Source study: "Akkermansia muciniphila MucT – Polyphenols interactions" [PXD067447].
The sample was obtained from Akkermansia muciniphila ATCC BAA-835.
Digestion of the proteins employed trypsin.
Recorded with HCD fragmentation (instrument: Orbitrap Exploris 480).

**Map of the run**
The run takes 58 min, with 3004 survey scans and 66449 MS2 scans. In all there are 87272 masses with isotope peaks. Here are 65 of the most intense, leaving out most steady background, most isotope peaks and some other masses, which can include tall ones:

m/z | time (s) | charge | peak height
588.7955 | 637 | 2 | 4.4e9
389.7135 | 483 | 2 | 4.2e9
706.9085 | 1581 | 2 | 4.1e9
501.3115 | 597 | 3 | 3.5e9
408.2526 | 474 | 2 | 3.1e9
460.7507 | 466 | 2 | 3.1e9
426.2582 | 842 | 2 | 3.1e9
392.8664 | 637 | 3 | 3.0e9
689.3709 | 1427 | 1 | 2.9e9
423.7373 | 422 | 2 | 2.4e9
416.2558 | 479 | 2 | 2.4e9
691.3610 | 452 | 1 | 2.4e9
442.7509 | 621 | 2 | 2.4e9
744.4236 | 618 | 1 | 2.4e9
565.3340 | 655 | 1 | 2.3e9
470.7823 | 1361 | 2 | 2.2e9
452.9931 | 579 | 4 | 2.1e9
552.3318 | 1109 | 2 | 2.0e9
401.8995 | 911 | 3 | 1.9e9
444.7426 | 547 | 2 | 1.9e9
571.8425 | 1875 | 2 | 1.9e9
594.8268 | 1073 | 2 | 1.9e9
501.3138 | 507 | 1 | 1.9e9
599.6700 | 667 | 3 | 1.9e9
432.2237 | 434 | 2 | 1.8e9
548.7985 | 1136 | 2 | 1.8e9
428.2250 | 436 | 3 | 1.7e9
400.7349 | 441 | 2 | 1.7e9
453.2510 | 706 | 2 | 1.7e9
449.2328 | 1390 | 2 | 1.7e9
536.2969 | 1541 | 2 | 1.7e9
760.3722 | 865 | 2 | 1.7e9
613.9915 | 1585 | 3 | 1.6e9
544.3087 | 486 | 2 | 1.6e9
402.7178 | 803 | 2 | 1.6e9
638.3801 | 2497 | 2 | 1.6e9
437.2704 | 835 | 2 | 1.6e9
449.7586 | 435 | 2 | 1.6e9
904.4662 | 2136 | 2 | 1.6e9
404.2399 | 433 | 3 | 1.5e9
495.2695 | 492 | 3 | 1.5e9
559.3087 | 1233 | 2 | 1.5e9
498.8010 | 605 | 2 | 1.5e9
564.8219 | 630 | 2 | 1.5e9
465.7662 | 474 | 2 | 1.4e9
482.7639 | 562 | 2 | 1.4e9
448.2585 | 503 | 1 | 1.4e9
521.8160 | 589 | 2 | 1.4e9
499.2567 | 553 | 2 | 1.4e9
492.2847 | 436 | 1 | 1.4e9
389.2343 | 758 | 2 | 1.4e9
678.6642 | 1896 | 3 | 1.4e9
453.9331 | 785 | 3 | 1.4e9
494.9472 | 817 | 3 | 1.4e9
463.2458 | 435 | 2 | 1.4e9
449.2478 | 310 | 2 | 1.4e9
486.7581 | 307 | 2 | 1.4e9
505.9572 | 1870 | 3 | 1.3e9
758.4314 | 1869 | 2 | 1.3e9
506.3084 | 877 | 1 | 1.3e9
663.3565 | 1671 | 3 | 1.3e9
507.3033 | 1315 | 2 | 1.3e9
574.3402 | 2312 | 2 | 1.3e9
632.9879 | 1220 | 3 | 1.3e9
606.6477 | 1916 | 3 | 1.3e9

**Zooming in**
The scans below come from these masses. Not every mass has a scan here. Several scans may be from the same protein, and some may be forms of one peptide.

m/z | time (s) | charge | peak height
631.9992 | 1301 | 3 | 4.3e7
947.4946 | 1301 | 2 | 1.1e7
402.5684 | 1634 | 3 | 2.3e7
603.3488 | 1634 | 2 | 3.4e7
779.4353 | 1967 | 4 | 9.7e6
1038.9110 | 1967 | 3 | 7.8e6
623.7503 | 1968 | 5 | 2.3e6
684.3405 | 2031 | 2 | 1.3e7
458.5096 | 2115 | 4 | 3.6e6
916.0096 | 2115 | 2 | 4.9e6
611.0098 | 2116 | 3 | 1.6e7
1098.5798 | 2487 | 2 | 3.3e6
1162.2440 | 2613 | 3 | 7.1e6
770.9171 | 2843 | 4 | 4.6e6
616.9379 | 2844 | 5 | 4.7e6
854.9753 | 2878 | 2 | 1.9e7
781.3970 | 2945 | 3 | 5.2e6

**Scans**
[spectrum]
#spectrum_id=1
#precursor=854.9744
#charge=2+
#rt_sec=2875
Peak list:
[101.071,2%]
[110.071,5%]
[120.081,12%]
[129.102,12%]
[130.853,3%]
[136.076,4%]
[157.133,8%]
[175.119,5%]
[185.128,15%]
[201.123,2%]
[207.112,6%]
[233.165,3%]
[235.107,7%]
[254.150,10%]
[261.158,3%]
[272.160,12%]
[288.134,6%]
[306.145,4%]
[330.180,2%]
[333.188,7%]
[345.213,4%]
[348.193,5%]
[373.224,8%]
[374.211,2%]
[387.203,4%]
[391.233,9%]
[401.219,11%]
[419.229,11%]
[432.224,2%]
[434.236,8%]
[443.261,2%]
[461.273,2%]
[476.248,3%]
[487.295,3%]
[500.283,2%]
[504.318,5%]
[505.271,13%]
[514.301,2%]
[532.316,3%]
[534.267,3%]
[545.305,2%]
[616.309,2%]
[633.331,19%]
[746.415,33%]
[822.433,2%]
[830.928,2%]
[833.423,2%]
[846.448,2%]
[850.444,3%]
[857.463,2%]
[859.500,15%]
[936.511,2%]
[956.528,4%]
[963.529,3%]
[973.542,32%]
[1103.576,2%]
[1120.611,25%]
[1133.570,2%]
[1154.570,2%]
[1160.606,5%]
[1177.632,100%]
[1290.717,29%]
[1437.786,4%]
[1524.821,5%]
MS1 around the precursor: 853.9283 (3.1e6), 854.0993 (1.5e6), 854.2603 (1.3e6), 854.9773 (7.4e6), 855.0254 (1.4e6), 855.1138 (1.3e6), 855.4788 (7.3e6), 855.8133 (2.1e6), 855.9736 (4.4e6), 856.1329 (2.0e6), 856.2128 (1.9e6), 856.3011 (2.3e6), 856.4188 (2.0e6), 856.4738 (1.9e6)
Ions assigned: [(175.12, "y1 +R"), (333.19, "y3 +GT"), (434.24, "y4 +T"), (505.27, "y5 +A"), (633.33, "y6 +Q"), (746.42, "y7 +L"), (859.50, "y8 +I"), (973.54, "y9 +N"), (1120.61, "y10 +F"), (1177.63, "y11 +G"), (1290.72, "y12 +L"), (1437.79, "y13 +F"), (1524.82, "y14 +S"), (185.13, "b2 +LA"), (272.16, "b3 +S"), (419.23, "b4 +F"), (532.32, "b5 +L"), (850.44, "b8 +GFN"), (963.53, "b9 +I"), (616.31, "y6-NH3"), (1103.58, "y10-NH3"), (1160.61, "y11-NH3"), (254.15, "b3-H2O"), (401.22, "b4-H2O"), (514.30, "b5-H2O"), (833.42, "b8-NH3"), (157.13, "a2"), (391.23, "a4"), (504.32, "a5"), (207.11, "int(SF-CO)"), (233.17, "int(FL-CO)"), (235.11, "int(SF)"), (261.16, "int(FL)"), (288.13, "int(ASF-H2O)"), (306.15, "int(ASF)"), (330.18, "int(SFL-H2O)"), (348.19, "int(SFL)"), (432.22, "int(LGFN)"), (101.07, "imm. Q"), (120.08, "imm. F")]
Best candidate: LASFLGFNILQATGTR
ID confidence: confident, 99%

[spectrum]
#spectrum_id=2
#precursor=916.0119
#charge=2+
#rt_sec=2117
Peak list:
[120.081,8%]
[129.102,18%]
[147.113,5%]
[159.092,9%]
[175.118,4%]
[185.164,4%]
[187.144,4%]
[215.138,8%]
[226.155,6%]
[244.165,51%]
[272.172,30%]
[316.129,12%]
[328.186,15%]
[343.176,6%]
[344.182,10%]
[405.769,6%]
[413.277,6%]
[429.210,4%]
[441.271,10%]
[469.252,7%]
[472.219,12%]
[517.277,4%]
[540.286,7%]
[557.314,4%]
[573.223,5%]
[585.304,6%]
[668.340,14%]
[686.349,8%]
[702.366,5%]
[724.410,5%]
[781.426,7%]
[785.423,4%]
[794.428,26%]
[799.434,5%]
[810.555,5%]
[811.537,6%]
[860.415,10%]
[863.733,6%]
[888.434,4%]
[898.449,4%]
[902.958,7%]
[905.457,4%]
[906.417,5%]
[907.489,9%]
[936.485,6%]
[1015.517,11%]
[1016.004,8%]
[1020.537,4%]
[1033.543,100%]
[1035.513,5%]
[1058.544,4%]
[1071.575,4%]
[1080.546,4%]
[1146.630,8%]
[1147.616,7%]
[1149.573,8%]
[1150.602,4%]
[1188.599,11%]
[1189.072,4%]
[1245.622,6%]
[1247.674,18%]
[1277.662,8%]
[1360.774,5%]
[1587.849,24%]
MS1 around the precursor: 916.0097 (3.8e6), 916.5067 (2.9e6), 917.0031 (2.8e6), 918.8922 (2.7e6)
Ions assigned: [(147.11, "y1 +K"), (244.17, "y2 +P"), (1149.57, "y9"), (1277.66, "y10 +K"), (328.19, "b3 +LVD"), (441.27, "b4 +L"), (1587.85, "b13"), (794.43, "b13++"), (129.10, "y1-H2O"), (226.16, "y2-H2O"), (785.42, "b13-H2O++"), (185.16, "a2"), (413.28, "a4"), (907.49, "precursor-NH3++"), (159.09, "imm. W")]
Best candidate: LVDLIKEYGRWVDPK
ID confidence: confident, 99%
Probably mixed in: GVWEITLPPDALAHGQK, charge 2, m/z 916.49; its peaks: b3 343.18, y4 469.25, b4 472.22, y5 540.29, b5 585.30, b6 686.35, y7 724.41, b7 799.43, y9 936.49, y10 1033.54, y11 1146.63, y12 1247.67

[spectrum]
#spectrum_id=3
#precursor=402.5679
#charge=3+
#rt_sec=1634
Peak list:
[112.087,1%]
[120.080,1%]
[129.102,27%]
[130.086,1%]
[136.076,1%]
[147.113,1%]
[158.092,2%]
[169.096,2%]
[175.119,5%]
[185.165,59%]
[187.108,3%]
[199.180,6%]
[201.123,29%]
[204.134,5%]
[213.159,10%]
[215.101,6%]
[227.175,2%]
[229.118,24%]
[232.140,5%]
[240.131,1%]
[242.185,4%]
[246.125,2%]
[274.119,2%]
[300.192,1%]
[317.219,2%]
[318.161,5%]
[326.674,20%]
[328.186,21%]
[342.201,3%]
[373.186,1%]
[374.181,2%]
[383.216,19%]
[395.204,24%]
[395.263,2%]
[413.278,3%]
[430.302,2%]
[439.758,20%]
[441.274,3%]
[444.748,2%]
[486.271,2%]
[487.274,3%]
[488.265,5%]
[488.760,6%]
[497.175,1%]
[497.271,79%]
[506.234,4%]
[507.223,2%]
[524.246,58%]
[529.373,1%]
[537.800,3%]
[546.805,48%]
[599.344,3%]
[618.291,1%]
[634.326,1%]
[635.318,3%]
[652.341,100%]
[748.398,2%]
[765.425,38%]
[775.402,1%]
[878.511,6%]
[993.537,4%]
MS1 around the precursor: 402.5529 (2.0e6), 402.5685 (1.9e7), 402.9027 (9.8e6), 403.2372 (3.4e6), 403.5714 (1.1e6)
Compared with scan 2, the neutral mass is about 625.33 Da lighter. Recurring here: scan 2's b3 and b4. Moved by the same mass: scan 2's y9 to 524.25 (y4 here), y10 to 652.34 (y5 here).
Ions assigned: [(175.12, "y1 +R"), (232.14, "y2 +G"), (395.20, "y3 +Y"), (524.25, "y4 +E"), (652.34, "y5 +K"), (326.67, "y5++"), (765.43, "y6 +I"), (383.22, "y6++"), (878.51, "y7 +L"), (439.76, "y7++"), (993.54, "y8 +D"), (497.27, "y8++"), (546.81, "y9++ +V"), (213.16, "b2 +LV"), (328.19, "b3 +D"), (441.27, "b4 +L"), (158.09, "y1-NH3"), (506.23, "y4-H2O"), (507.22, "y4-NH3"), (634.33, "y5-H2O"), (635.32, "y5-NH3"), (318.16, "y5-NH3++"), (748.40, "y6-NH3"), (488.27, "y8-H2O++"), (488.76, "y8-NH3++"), (537.80, "y9-H2O++"), (185.17, "a2"), (300.19, "a3"), (413.28, "a4"), (187.11, "int(VD-CO)"), (199.18, "int(LI-CO)"), (201.12, "int(DL-CO)"), (215.10, "int(VD)"), (227.18, "int(LI)"), (229.12, "int(DL)"), (242.19, "int(IK)"), (342.20, "int(DLI)"), (112.09, "imm. R-NH3"), (136.08, "imm. Y")]
Best candidate: LVDLIKEYGR
ID confidence: confident, 99%

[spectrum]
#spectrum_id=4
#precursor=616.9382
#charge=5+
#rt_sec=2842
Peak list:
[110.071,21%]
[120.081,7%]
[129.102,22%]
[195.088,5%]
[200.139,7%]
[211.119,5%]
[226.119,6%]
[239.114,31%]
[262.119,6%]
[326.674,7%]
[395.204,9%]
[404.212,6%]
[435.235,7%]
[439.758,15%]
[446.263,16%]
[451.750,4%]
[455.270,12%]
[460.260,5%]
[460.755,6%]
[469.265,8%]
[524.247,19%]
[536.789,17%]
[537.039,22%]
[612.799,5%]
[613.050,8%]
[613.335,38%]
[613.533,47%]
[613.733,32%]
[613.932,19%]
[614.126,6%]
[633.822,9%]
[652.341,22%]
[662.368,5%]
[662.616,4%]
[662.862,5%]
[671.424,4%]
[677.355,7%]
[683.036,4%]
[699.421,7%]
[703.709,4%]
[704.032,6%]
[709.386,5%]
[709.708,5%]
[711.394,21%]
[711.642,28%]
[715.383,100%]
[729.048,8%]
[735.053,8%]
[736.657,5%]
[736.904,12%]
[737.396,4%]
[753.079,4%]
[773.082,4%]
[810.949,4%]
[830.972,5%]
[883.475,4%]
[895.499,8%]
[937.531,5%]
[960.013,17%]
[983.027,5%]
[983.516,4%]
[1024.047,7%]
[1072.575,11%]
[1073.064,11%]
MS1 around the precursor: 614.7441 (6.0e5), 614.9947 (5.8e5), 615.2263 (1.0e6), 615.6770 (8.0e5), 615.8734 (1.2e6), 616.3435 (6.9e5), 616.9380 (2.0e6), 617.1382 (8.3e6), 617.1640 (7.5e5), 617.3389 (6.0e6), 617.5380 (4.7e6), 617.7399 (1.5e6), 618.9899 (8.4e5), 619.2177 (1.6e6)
Compared with scan 3, the neutral mass is about 1874.97 Da heavier. The peaks in common include scan 3's y3, y4, y5, y5++ and y7++.
Ions assigned: [(395.20, "y3 +YGR"), (524.25, "y4 +E"), (652.34, "y5 +K"), (326.67, "y5++"), (439.76, "y7++ +LI"), (830.97, "y14++"), (895.50, "y15++ +E"), (960.01, "y16++ +E"), (1024.05, "y17++ +Q"), (683.04, "y17+++"), (1072.58, "y18++ +P"), (715.38, "y18+++"), (753.08, "y19+++ +I"), (239.11, "b2 +HT"), (435.24, "b4 +PV"), (937.53, "b8"), (469.27, "b8++"), (735.05, "b19+++"), (404.21, "b7-NH3++"), (460.26, "b8-H2O++"), (460.76, "b8-NH3++"), (211.12, "a2"), (613.34, "precursor-H2O^5"), (613.53, "precursor-NH3^5"), (226.12, "int(PQ)"), (262.12, "int(FN)"), (699.42, "int(PVKFNI)"), (110.07, "imm. H"), (120.08, "imm. F"), (613.73, "precursor-NH3^5 13C"), (613.93, "precursor-NH3^5 13C2")]
Best candidate: HTPVKFNIPQEEAVERLVDLIKEYGR
ID confidence: fairly confident, 90%

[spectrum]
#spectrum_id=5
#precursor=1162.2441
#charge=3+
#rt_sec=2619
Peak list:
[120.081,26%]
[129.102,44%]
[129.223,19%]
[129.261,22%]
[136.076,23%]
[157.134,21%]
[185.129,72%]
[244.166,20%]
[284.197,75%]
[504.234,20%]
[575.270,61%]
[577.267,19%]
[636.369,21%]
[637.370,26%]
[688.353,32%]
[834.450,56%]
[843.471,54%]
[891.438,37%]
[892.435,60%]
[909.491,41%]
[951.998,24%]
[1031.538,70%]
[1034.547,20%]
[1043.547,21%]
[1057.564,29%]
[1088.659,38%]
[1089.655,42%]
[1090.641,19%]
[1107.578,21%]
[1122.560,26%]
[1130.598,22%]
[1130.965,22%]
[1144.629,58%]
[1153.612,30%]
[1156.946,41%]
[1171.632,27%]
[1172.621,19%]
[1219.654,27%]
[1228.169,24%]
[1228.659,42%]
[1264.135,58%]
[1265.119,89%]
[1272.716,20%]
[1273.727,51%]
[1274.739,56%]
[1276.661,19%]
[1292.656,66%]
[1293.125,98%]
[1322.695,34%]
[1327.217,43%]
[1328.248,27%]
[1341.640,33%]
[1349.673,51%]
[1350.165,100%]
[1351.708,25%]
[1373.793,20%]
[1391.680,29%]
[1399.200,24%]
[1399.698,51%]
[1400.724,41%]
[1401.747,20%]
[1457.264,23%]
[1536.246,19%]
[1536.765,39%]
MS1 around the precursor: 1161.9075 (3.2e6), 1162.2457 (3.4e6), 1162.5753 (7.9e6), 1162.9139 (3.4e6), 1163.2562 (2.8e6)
Ions assigned: [(636.37, "y5"), (1273.73, "y12"), (637.37, "y12++"), (185.13, "b2 +IA"), (284.20, "b3 +V"), (575.27, "b6 +MGC"), (688.35, "b7 +I"), (129.10, "y1-H2O"), (157.13, "a2"), (120.08, "imm. F"), (136.08, "imm. Y"), (1274.74, "y12 13C")]
Best candidate: IAVMGCIVNGPGEMADADFGYVGGAPNKINLYVK via the M+1 peak
ID confidence: doubtful, 35%
Other possibilities: IAVMGCIVN(+0.98)GPGEMADADFGYVGGAPNKINLYVK [doubtful, 25%]

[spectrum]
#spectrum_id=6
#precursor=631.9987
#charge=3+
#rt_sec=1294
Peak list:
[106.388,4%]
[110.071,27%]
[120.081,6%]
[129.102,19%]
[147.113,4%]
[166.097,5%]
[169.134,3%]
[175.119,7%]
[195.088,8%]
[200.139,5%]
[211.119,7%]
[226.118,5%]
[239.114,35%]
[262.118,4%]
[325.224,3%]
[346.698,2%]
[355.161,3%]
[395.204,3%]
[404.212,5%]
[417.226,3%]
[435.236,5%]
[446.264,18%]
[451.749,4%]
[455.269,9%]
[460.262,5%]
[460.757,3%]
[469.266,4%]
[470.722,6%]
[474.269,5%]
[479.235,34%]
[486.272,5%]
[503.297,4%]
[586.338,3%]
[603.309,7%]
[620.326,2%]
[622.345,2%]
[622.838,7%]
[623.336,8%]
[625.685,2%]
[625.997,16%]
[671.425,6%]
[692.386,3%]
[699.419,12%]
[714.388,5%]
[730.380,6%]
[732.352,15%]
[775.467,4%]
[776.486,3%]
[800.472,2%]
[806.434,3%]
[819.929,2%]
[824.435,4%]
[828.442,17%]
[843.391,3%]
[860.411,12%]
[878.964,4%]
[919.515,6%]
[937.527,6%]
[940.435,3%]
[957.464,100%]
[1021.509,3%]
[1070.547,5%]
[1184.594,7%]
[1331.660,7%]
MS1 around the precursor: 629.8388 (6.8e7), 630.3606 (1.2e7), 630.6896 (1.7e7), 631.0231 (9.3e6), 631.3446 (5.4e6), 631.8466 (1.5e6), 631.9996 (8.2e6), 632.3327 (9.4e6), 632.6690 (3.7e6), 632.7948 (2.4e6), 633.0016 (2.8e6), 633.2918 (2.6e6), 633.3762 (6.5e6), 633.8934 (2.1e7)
Compared with scan 4, the neutral mass is about 1186.68 Da lighter. Shared peaks include scan 4's b2, b4, b8 and b8++. Moved by the same mass, divided by the ion's charge: scan 4's y18++ to 479.24 (y8++ here).
Ions assigned: [(175.12, "y1 +R"), (474.27, "y4 +AVE"), (603.31, "y5 +E"), (732.35, "y6 +E"), (860.41, "y7 +Q"), (957.46, "y8 +P"), (479.24, "y8++"), (1070.55, "y9 +I"), (1184.59, "y10 +N"), (1331.66, "y11 +F"), (730.38, "y12++ +K"), (828.44, "y14++ +PV"), (878.96, "y15++ +T"), (239.11, "b2 +HT"), (435.24, "b4 +PV"), (824.44, "b7 +KFN"), (937.53, "b8 +I"), (469.27, "b8++"), (843.39, "y7-NH3"), (940.44, "y8-NH3"), (470.72, "y8-NH3++"), (819.93, "y14-NH3++"), (417.23, "b4-H2O"), (692.39, "b6-H2O"), (346.70, "b6-H2O++"), (806.43, "b7-H2O"), (404.21, "b7-NH3++"), (919.52, "b8-H2O"), (460.26, "b8-H2O++"), (460.76, "b8-NH3++"), (211.12, "a2"), (626.00, "precursor-H2O+++"), (226.12, "int(PQ)"), (262.12, "int(FN)"), (325.22, "int(PVK)"), (355.16, "int(PQE)"), (503.30, "int(KFNI)"), (586.34, "int(PVKFN)"), (699.42, "int(PVKFNI)"), (110.07, "imm. H"), (120.08, "imm. F")]
Best candidate: HTPVKFNIPQEEAVER
ID confidence: confident, 99%

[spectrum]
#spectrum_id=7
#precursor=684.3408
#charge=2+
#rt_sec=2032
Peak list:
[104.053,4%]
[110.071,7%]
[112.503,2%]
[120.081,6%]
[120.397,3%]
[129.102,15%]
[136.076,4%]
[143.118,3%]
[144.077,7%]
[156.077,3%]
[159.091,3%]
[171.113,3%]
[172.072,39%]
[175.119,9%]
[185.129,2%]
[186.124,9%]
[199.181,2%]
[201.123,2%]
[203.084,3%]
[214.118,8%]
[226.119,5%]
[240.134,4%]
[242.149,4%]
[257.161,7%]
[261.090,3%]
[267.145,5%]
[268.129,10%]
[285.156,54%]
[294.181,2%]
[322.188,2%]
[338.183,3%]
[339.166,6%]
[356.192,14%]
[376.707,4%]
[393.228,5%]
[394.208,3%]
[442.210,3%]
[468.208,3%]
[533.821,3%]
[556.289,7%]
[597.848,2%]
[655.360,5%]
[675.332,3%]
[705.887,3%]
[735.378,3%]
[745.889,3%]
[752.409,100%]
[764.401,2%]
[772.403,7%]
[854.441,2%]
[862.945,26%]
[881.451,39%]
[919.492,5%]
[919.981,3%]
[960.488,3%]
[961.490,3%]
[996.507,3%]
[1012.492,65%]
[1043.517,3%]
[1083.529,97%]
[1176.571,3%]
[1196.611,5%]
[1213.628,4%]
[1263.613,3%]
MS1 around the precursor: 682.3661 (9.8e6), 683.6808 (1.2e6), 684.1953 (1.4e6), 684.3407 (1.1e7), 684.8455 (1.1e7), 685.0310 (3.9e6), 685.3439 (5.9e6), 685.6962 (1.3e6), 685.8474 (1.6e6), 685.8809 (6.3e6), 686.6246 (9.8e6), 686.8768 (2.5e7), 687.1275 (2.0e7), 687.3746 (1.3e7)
Ions assigned: [(175.12, "y1 +R"), (322.19, "y2 +F"), (393.23, "y3 +A"), (556.29, "y4 +Y"), (655.36, "y5 +V"), (752.41, "y6 +P"), (376.71, "y6++"), (881.45, "y7 +E"), (1012.49, "y8 +M"), (1083.53, "y9 +A"), (1196.61, "y10 +L"), (172.07, "b2 +NG"), (285.16, "b3 +L"), (356.19, "b4 +A"), (735.38, "y6-NH3"), (267.15, "b3-H2O"), (268.13, "b3-NH3"), (338.18, "b4-H2O"), (339.17, "b4-NH3"), (144.08, "a2"), (257.16, "a3"), (675.33, "precursor-H2O++"), (143.12, "int(GL-CO)"), (171.11, "int(GL)"), (185.13, "int(LA)"), (203.08, "int(AM)"), (242.15, "int(GLA)"), (261.09, "int(ME)"), (104.05, "imm. M"), (120.08, "imm. F"), (136.08, "imm. Y")]
Best candidate: NGLAMEPVYAFR
ID confidence: confident, 99%

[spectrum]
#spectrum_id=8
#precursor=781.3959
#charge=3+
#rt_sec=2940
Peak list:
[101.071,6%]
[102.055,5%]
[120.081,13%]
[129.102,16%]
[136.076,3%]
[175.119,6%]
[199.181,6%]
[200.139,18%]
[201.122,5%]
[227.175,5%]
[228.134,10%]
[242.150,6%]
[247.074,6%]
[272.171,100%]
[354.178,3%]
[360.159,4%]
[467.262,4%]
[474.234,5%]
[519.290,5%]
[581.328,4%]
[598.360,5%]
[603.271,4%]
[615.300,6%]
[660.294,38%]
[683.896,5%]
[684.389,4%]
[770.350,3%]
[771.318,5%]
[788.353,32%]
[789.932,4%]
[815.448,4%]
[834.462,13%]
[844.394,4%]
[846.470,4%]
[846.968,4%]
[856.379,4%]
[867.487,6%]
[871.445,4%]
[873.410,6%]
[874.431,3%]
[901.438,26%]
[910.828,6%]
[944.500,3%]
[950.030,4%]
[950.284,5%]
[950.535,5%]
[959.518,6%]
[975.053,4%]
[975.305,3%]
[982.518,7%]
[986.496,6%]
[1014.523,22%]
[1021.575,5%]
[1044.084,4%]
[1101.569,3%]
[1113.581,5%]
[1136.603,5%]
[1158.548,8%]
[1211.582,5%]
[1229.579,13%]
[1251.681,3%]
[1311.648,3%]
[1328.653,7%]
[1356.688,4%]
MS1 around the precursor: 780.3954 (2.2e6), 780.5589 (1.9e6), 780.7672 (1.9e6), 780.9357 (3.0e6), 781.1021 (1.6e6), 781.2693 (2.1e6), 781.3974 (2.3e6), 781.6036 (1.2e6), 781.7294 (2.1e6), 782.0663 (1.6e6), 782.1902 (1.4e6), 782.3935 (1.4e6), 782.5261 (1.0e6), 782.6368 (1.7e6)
Ions assigned: [(175.12, "y1 +R"), (272.17, "y2 +P"), (474.23, "y4 +SD"), (603.27, "y5 +E"), (660.29, "y6 +G"), (788.35, "y7 +Q"), (901.44, "y8 +I"), (1014.52, "y9 +L"), (1113.58, "y10 +V"), (1356.69, "y13 +GDA"), (228.13, "b2 +NI"), (598.36, "b6"), (873.41, "b9 +CDG"), (986.50, "b10 +I"), (1158.55, "b12 +GD"), (1229.58, "b13 +A"), (1328.65, "b14 +V"), (770.35, "y7-H2O"), (771.32, "y7-NH3"), (354.18, "b4-H2O"), (467.26, "b5-H2O"), (581.33, "b6-NH3"), (856.38, "b9-NH3"), (1211.58, "b13-H2O"), (200.14, "a2"), (199.18, "int(LL-CO)"), (201.12, "int(SL)"), (227.18, "int(LL)"), (242.15, "int(IQ)"), (101.07, "imm. Q"), (102.06, "imm. E")]
Best candidate: NIGSLLCDGIGDAVLIQGESDPR
ID confidence: confident, 99%

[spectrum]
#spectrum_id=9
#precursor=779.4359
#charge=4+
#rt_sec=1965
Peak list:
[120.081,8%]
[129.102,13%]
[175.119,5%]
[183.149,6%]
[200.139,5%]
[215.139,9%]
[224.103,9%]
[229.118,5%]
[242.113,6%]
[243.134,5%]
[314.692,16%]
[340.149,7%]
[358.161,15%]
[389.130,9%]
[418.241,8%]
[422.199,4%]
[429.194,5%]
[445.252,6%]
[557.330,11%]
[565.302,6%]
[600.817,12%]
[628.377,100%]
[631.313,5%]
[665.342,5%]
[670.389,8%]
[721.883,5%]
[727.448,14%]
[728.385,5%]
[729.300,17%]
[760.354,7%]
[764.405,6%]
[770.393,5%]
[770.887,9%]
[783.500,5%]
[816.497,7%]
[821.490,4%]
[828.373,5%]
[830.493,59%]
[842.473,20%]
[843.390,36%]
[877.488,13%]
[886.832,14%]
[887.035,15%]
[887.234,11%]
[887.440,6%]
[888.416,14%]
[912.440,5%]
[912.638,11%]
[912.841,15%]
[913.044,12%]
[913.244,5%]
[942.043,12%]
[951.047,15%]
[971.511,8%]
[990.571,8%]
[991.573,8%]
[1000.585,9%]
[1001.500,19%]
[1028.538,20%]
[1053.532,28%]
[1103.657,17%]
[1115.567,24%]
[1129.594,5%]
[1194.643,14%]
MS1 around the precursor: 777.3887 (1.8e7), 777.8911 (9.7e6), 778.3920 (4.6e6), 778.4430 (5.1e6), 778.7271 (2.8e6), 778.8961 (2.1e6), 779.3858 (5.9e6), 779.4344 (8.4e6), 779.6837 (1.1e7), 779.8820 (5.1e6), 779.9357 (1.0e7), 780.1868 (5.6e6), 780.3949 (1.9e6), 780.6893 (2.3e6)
Ions assigned: [(175.12, "y1 +R"), (418.24, "y4 +TAA"), (628.38, "y6 +PL"), (314.69, "y6++"), (727.45, "y7 +V"), (842.47, "y8 +D"), (971.51, "y9 +E"), (1028.54, "y10 +G"), (1115.57, "y11 +S"), (243.13, "b2 +IE"), (358.16, "b3 +D"), (764.41, "b6 +RHL"), (877.49, "b7 +I"), (990.57, "b8 +L"), (1103.66, "b9 +L"), (830.49, "b14++"), (951.05, "b17++ +PGS"), (1000.59, "b18++ +V"), (1194.64, "b22++"), (340.15, "b3-H2O"), (821.49, "b14-H2O++"), (942.04, "b17-H2O++"), (991.57, "b18-H2O++"), (215.14, "a2"), (224.10, "int(PGS-H2O)"), (242.11, "int(PGS)"), (389.13, "int(SGED)")]
Best candidate: IEDRHLILLKDTLVPGSVSGEDVPLTAAR
ID confidence: confident, 99%

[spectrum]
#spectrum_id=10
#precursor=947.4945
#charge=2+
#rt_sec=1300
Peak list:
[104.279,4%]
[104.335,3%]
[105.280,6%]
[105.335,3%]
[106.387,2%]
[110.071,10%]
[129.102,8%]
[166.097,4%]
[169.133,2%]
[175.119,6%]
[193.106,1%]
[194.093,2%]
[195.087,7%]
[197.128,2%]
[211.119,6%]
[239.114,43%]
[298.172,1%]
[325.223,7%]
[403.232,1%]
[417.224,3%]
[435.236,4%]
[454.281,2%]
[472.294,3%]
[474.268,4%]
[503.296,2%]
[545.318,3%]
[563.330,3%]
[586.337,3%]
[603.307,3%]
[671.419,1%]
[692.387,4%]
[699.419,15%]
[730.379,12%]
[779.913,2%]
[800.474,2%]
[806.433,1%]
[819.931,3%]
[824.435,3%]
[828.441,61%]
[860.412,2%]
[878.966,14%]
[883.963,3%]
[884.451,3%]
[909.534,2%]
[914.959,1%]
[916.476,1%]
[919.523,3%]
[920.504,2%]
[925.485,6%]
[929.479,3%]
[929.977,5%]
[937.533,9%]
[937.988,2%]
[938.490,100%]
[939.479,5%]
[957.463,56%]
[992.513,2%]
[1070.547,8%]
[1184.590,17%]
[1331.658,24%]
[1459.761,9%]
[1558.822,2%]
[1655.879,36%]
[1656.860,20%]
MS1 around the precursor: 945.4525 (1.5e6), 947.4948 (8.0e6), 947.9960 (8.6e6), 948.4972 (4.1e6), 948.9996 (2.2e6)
The same neutral mass as scan 6, at another charge and at about the same time. Recurring here: that scan's y7, y8, y9, y10, y11, y12++, y14++ and y15++.
Ions assigned: [(175.12, "y1 +R"), (403.23, "y3 +VE"), (474.27, "y4 +A"), (603.31, "y5 +E"), (860.41, "y7 +QE"), (957.46, "y8 +P"), (1070.55, "y9 +I"), (1184.59, "y10 +N"), (1331.66, "y11 +F"), (1459.76, "y12 +K"), (730.38, "y12++"), (1558.82, "y13 +V"), (779.91, "y13++"), (1655.88, "y14 +P"), (828.44, "y14++"), (878.97, "y15++ +T"), (239.11, "b2 +HT"), (435.24, "b4 +PV"), (563.33, "b5 +K"), (824.44, "b7 +FN"), (937.53, "b8 +I"), (819.93, "y14-NH3++"), (417.22, "b4-H2O"), (545.32, "b5-H2O"), (692.39, "b6-H2O"), (806.43, "b7-H2O"), (919.52, "b8-H2O"), (920.50, "b8-NH3"), (211.12, "a2"), (909.53, "a8"), (938.49, "precursor-H2O++"), (169.13, "int(PV-CO)"), (197.13, "int(PV)"), (325.22, "int(PVK)"), (472.29, "int(PVKF)"), (503.30, "int(KFNI)"), (586.34, "int(PVKFN)"), (699.42, "int(PVKFNI)"), (110.07, "imm. H")]
Best candidate: HTPVKFNIPQEEAVER
ID confidence: confident, 99%

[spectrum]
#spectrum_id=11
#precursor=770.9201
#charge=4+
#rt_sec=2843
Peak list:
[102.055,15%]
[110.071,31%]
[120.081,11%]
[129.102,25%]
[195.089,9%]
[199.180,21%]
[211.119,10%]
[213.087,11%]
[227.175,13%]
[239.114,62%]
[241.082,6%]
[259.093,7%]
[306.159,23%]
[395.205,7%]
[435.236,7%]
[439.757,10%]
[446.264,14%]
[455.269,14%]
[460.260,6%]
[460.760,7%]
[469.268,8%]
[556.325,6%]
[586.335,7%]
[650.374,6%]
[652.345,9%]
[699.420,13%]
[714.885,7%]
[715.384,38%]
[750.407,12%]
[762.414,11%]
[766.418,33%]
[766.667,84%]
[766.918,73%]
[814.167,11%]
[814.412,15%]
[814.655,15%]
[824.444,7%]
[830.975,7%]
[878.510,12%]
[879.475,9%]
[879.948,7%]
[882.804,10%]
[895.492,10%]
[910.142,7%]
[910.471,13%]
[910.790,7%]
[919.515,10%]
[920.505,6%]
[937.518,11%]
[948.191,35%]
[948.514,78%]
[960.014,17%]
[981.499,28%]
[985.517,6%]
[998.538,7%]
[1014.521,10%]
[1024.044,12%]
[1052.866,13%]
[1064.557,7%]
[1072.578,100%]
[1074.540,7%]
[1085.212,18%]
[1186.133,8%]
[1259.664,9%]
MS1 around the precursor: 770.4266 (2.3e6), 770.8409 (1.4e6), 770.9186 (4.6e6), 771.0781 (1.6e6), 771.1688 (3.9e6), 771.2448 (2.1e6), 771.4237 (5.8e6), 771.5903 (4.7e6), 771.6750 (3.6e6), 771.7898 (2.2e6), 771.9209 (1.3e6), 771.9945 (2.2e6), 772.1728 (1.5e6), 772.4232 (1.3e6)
Same neutral mass as scan 4, at another charge and at about the same time. Shared peaks include scan 4's y5, y7++, y14++, y15++, y16++, y17++, y18++ and y18+++.
Ions assigned: [(395.21, "y3 +YGR"), (652.35, "y5 +KE"), (878.51, "y7 +LI"), (439.76, "y7++"), (830.98, "y14++"), (895.49, "y15++ +E"), (960.01, "y16++ +E"), (1024.04, "y17++ +Q"), (1072.58, "y18++ +P"), (715.38, "y18+++"), (1186.13, "y20++ +NI"), (1259.66, "y21++ +F"), (882.80, "y22+++ +K"), (948.19, "y24+++ +PV"), (239.11, "b2 +HT"), (435.24, "b4 +PV"), (824.44, "b7 +KFN"), (937.52, "b8 +I"), (469.27, "b8++"), (919.52, "b8-H2O"), (920.51, "b8-NH3"), (460.26, "b8-H2O++"), (460.76, "b8-NH3++"), (211.12, "a2"), (766.42, "precursor-H2O++++"), (766.67, "precursor-NH3++++"), (199.18, "int(LI-CO)"), (227.18, "int(LI)"), (241.08, "int(EE-H2O)"), (259.09, "int(EE)"), (586.34, "int(PVKFN)"), (699.42, "int(PVKFNI)"), (102.06, "imm. E"), (110.07, "imm. H"), (120.08, "imm. F"), (766.92, "precursor-NH3++++ 13C")]
Best candidate: HTPVKFNIPQEEAVERLVDLIKEYGR
ID confidence: confident, 99%

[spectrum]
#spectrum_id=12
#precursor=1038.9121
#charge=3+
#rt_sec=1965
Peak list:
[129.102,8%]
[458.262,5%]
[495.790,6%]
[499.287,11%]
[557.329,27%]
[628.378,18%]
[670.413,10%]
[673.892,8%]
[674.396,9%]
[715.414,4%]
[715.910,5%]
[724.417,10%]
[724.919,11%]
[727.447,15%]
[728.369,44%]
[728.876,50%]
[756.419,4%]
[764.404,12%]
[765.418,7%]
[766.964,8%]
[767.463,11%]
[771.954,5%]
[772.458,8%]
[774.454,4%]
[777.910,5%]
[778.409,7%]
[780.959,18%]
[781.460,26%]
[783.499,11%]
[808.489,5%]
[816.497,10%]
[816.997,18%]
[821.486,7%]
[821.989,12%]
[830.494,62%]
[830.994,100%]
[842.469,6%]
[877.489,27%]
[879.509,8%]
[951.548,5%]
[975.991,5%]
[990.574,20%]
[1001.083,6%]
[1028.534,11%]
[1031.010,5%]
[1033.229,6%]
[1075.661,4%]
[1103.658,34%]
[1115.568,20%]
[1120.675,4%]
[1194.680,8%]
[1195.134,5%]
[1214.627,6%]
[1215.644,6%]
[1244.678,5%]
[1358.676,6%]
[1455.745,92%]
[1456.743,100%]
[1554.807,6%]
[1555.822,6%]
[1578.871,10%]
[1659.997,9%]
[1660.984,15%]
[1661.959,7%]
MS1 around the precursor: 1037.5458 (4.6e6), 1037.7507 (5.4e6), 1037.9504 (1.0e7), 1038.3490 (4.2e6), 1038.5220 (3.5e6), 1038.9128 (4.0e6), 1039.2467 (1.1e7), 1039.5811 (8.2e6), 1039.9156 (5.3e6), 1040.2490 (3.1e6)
Same neutral mass as scan 9, in a different charge state and at about the same time. Shared peaks include that scan's b8, b9, b14++, y6, y7, y8, y10 and y11.
Ions assigned: [(628.38, "y6"), (727.45, "y7 +V"), (842.47, "y8 +D"), (1028.53, "y10 +GE"), (1115.57, "y11 +S"), (1214.63, "y12 +V"), (1455.75, "y15 +PGS"), (728.37, "y15++"), (1554.81, "y16 +V"), (777.91, "y16++"), (764.40, "b6"), (877.49, "b7 +I"), (990.57, "b8 +L"), (495.79, "b8++"), (1103.66, "b9 +L"), (673.89, "b11++ +KD"), (724.42, "b12++ +T"), (780.96, "b13++ +L"), (830.49, "b14++ +V"), (715.41, "b12-H2O++"), (715.91, "b12-NH3++"), (771.95, "b13-H2O++"), (821.49, "b14-H2O++"), (1075.66, "a9"), (1033.23, "precursor-NH3+++"), (458.26, "int(LKDT)"), (674.40, "b11++ 13C"), (724.92, "b12++ 13C"), (728.88, "y15++ 13C"), (772.46, "b13-H2O++ 13C"), (778.41, "y16++ 13C"), (781.46, "b13++ 13C"), (821.99, "b14-H2O++ 13C"), (830.99, "b14++ 13C"), (1456.74, "y15 13C"), (1555.82, "y16 13C")]
Best candidate: IEDRHLILLKDTLVPGSVSGEDVPLTAAR
ID confidence: confident, 99%

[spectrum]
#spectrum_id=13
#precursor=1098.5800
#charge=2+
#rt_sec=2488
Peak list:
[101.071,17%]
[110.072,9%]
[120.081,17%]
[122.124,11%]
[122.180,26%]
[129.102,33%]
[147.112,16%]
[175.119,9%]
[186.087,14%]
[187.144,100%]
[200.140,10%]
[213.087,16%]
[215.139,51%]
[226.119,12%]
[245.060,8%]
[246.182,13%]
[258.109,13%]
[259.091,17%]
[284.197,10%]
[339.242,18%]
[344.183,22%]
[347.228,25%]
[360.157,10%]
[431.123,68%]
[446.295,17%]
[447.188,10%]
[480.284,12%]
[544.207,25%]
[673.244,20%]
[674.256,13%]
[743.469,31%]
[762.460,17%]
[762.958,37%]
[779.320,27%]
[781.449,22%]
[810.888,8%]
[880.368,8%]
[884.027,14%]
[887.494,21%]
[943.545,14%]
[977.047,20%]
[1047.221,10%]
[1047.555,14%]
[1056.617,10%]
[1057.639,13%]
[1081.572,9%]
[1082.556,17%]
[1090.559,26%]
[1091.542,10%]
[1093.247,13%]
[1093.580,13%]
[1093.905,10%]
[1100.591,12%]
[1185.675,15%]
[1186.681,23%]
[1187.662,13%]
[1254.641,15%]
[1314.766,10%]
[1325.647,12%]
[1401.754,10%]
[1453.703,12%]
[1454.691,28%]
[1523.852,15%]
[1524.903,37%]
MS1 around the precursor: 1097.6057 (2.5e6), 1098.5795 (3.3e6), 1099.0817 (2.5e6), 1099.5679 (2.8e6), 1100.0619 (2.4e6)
Ions assigned: [(147.11, "y1 +K"), (246.18, "y2 +V"), (347.23, "y3 +T"), (446.30, "y4 +V"), (743.47, "y7 +PSI"), (943.55, "y9 +AE"), (1056.62, "y10 +L"), (1185.68, "y11 +E"), (762.46, "y14++ +PLK"), (245.06, "b2 +(+26.02)-CD"), (431.12, "b4 +AD"), (544.21, "b5 +L"), (673.24, "b6 +E"), (1453.70, "b13"), (129.10, "y1-H2O"), (810.89, "b15-NH3++")]
Best candidate: (+26.02)-CDADLEPLKELAEPSIVTVK
ID confidence: fairly confident, 90%

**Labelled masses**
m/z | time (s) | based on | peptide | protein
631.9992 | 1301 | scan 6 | HTPVKFNIPQEEAVER | ispG
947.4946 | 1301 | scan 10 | HTPVKFNIPQEEAVER | ispG
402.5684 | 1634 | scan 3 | LVDLIKEYGR | ispG
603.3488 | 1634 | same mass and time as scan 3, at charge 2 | LVDLIKEYGR | ispG
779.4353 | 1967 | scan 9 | IEDRHLILLKDTLVPGSVSGEDVPLTAAR | ispG
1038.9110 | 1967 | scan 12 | IEDRHLILLKDTLVPGSVSGEDVPLTAAR | ispG
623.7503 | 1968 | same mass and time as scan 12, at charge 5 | IEDRHLILLKDTLVPGSVSGEDVPLTAAR | ispG
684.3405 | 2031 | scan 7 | NGLAMEPVYAFR | ispG
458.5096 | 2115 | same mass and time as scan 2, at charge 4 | LVDLIKEYGRWVDPK | ispG
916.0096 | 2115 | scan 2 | LVDLIKEYGRWVDPK | ispG
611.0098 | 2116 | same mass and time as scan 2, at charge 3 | LVDLIKEYGRWVDPK | ispG
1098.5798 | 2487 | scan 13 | (+26.02)-CDADLEPLKELAEPSIVTVK | ispG
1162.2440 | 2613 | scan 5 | IAVMGCIVNGPGEMADADFGYVGGAPNKINLYVK via the M+1 peak (only a guess) | ispG, if the peptide is right
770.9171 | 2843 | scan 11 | HTPVKFNIPQEEAVERLVDLIKEYGR | ispG
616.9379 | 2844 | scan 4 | HTPVKFNIPQEEAVERLVDLIKEYGR | ispG
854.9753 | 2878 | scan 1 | LASFLGFNILQATGTR | ispG
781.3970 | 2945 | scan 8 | NIGSLLCDGIGDAVLIQGESDPR | ispG

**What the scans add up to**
- Scans 1, 2, 3, 4, 6, 7, 8, 9, 10, 11, 12 and 13: 9 peptides of 4-hydroxy-3-methylbut-2-en-1-yl diphosphate synthase (flavodoxin) (ispG, B2UKT9). These scans cover residues 379-410, 416-483 and 555-585 of its 585 residues. Scan 5 may belong here too.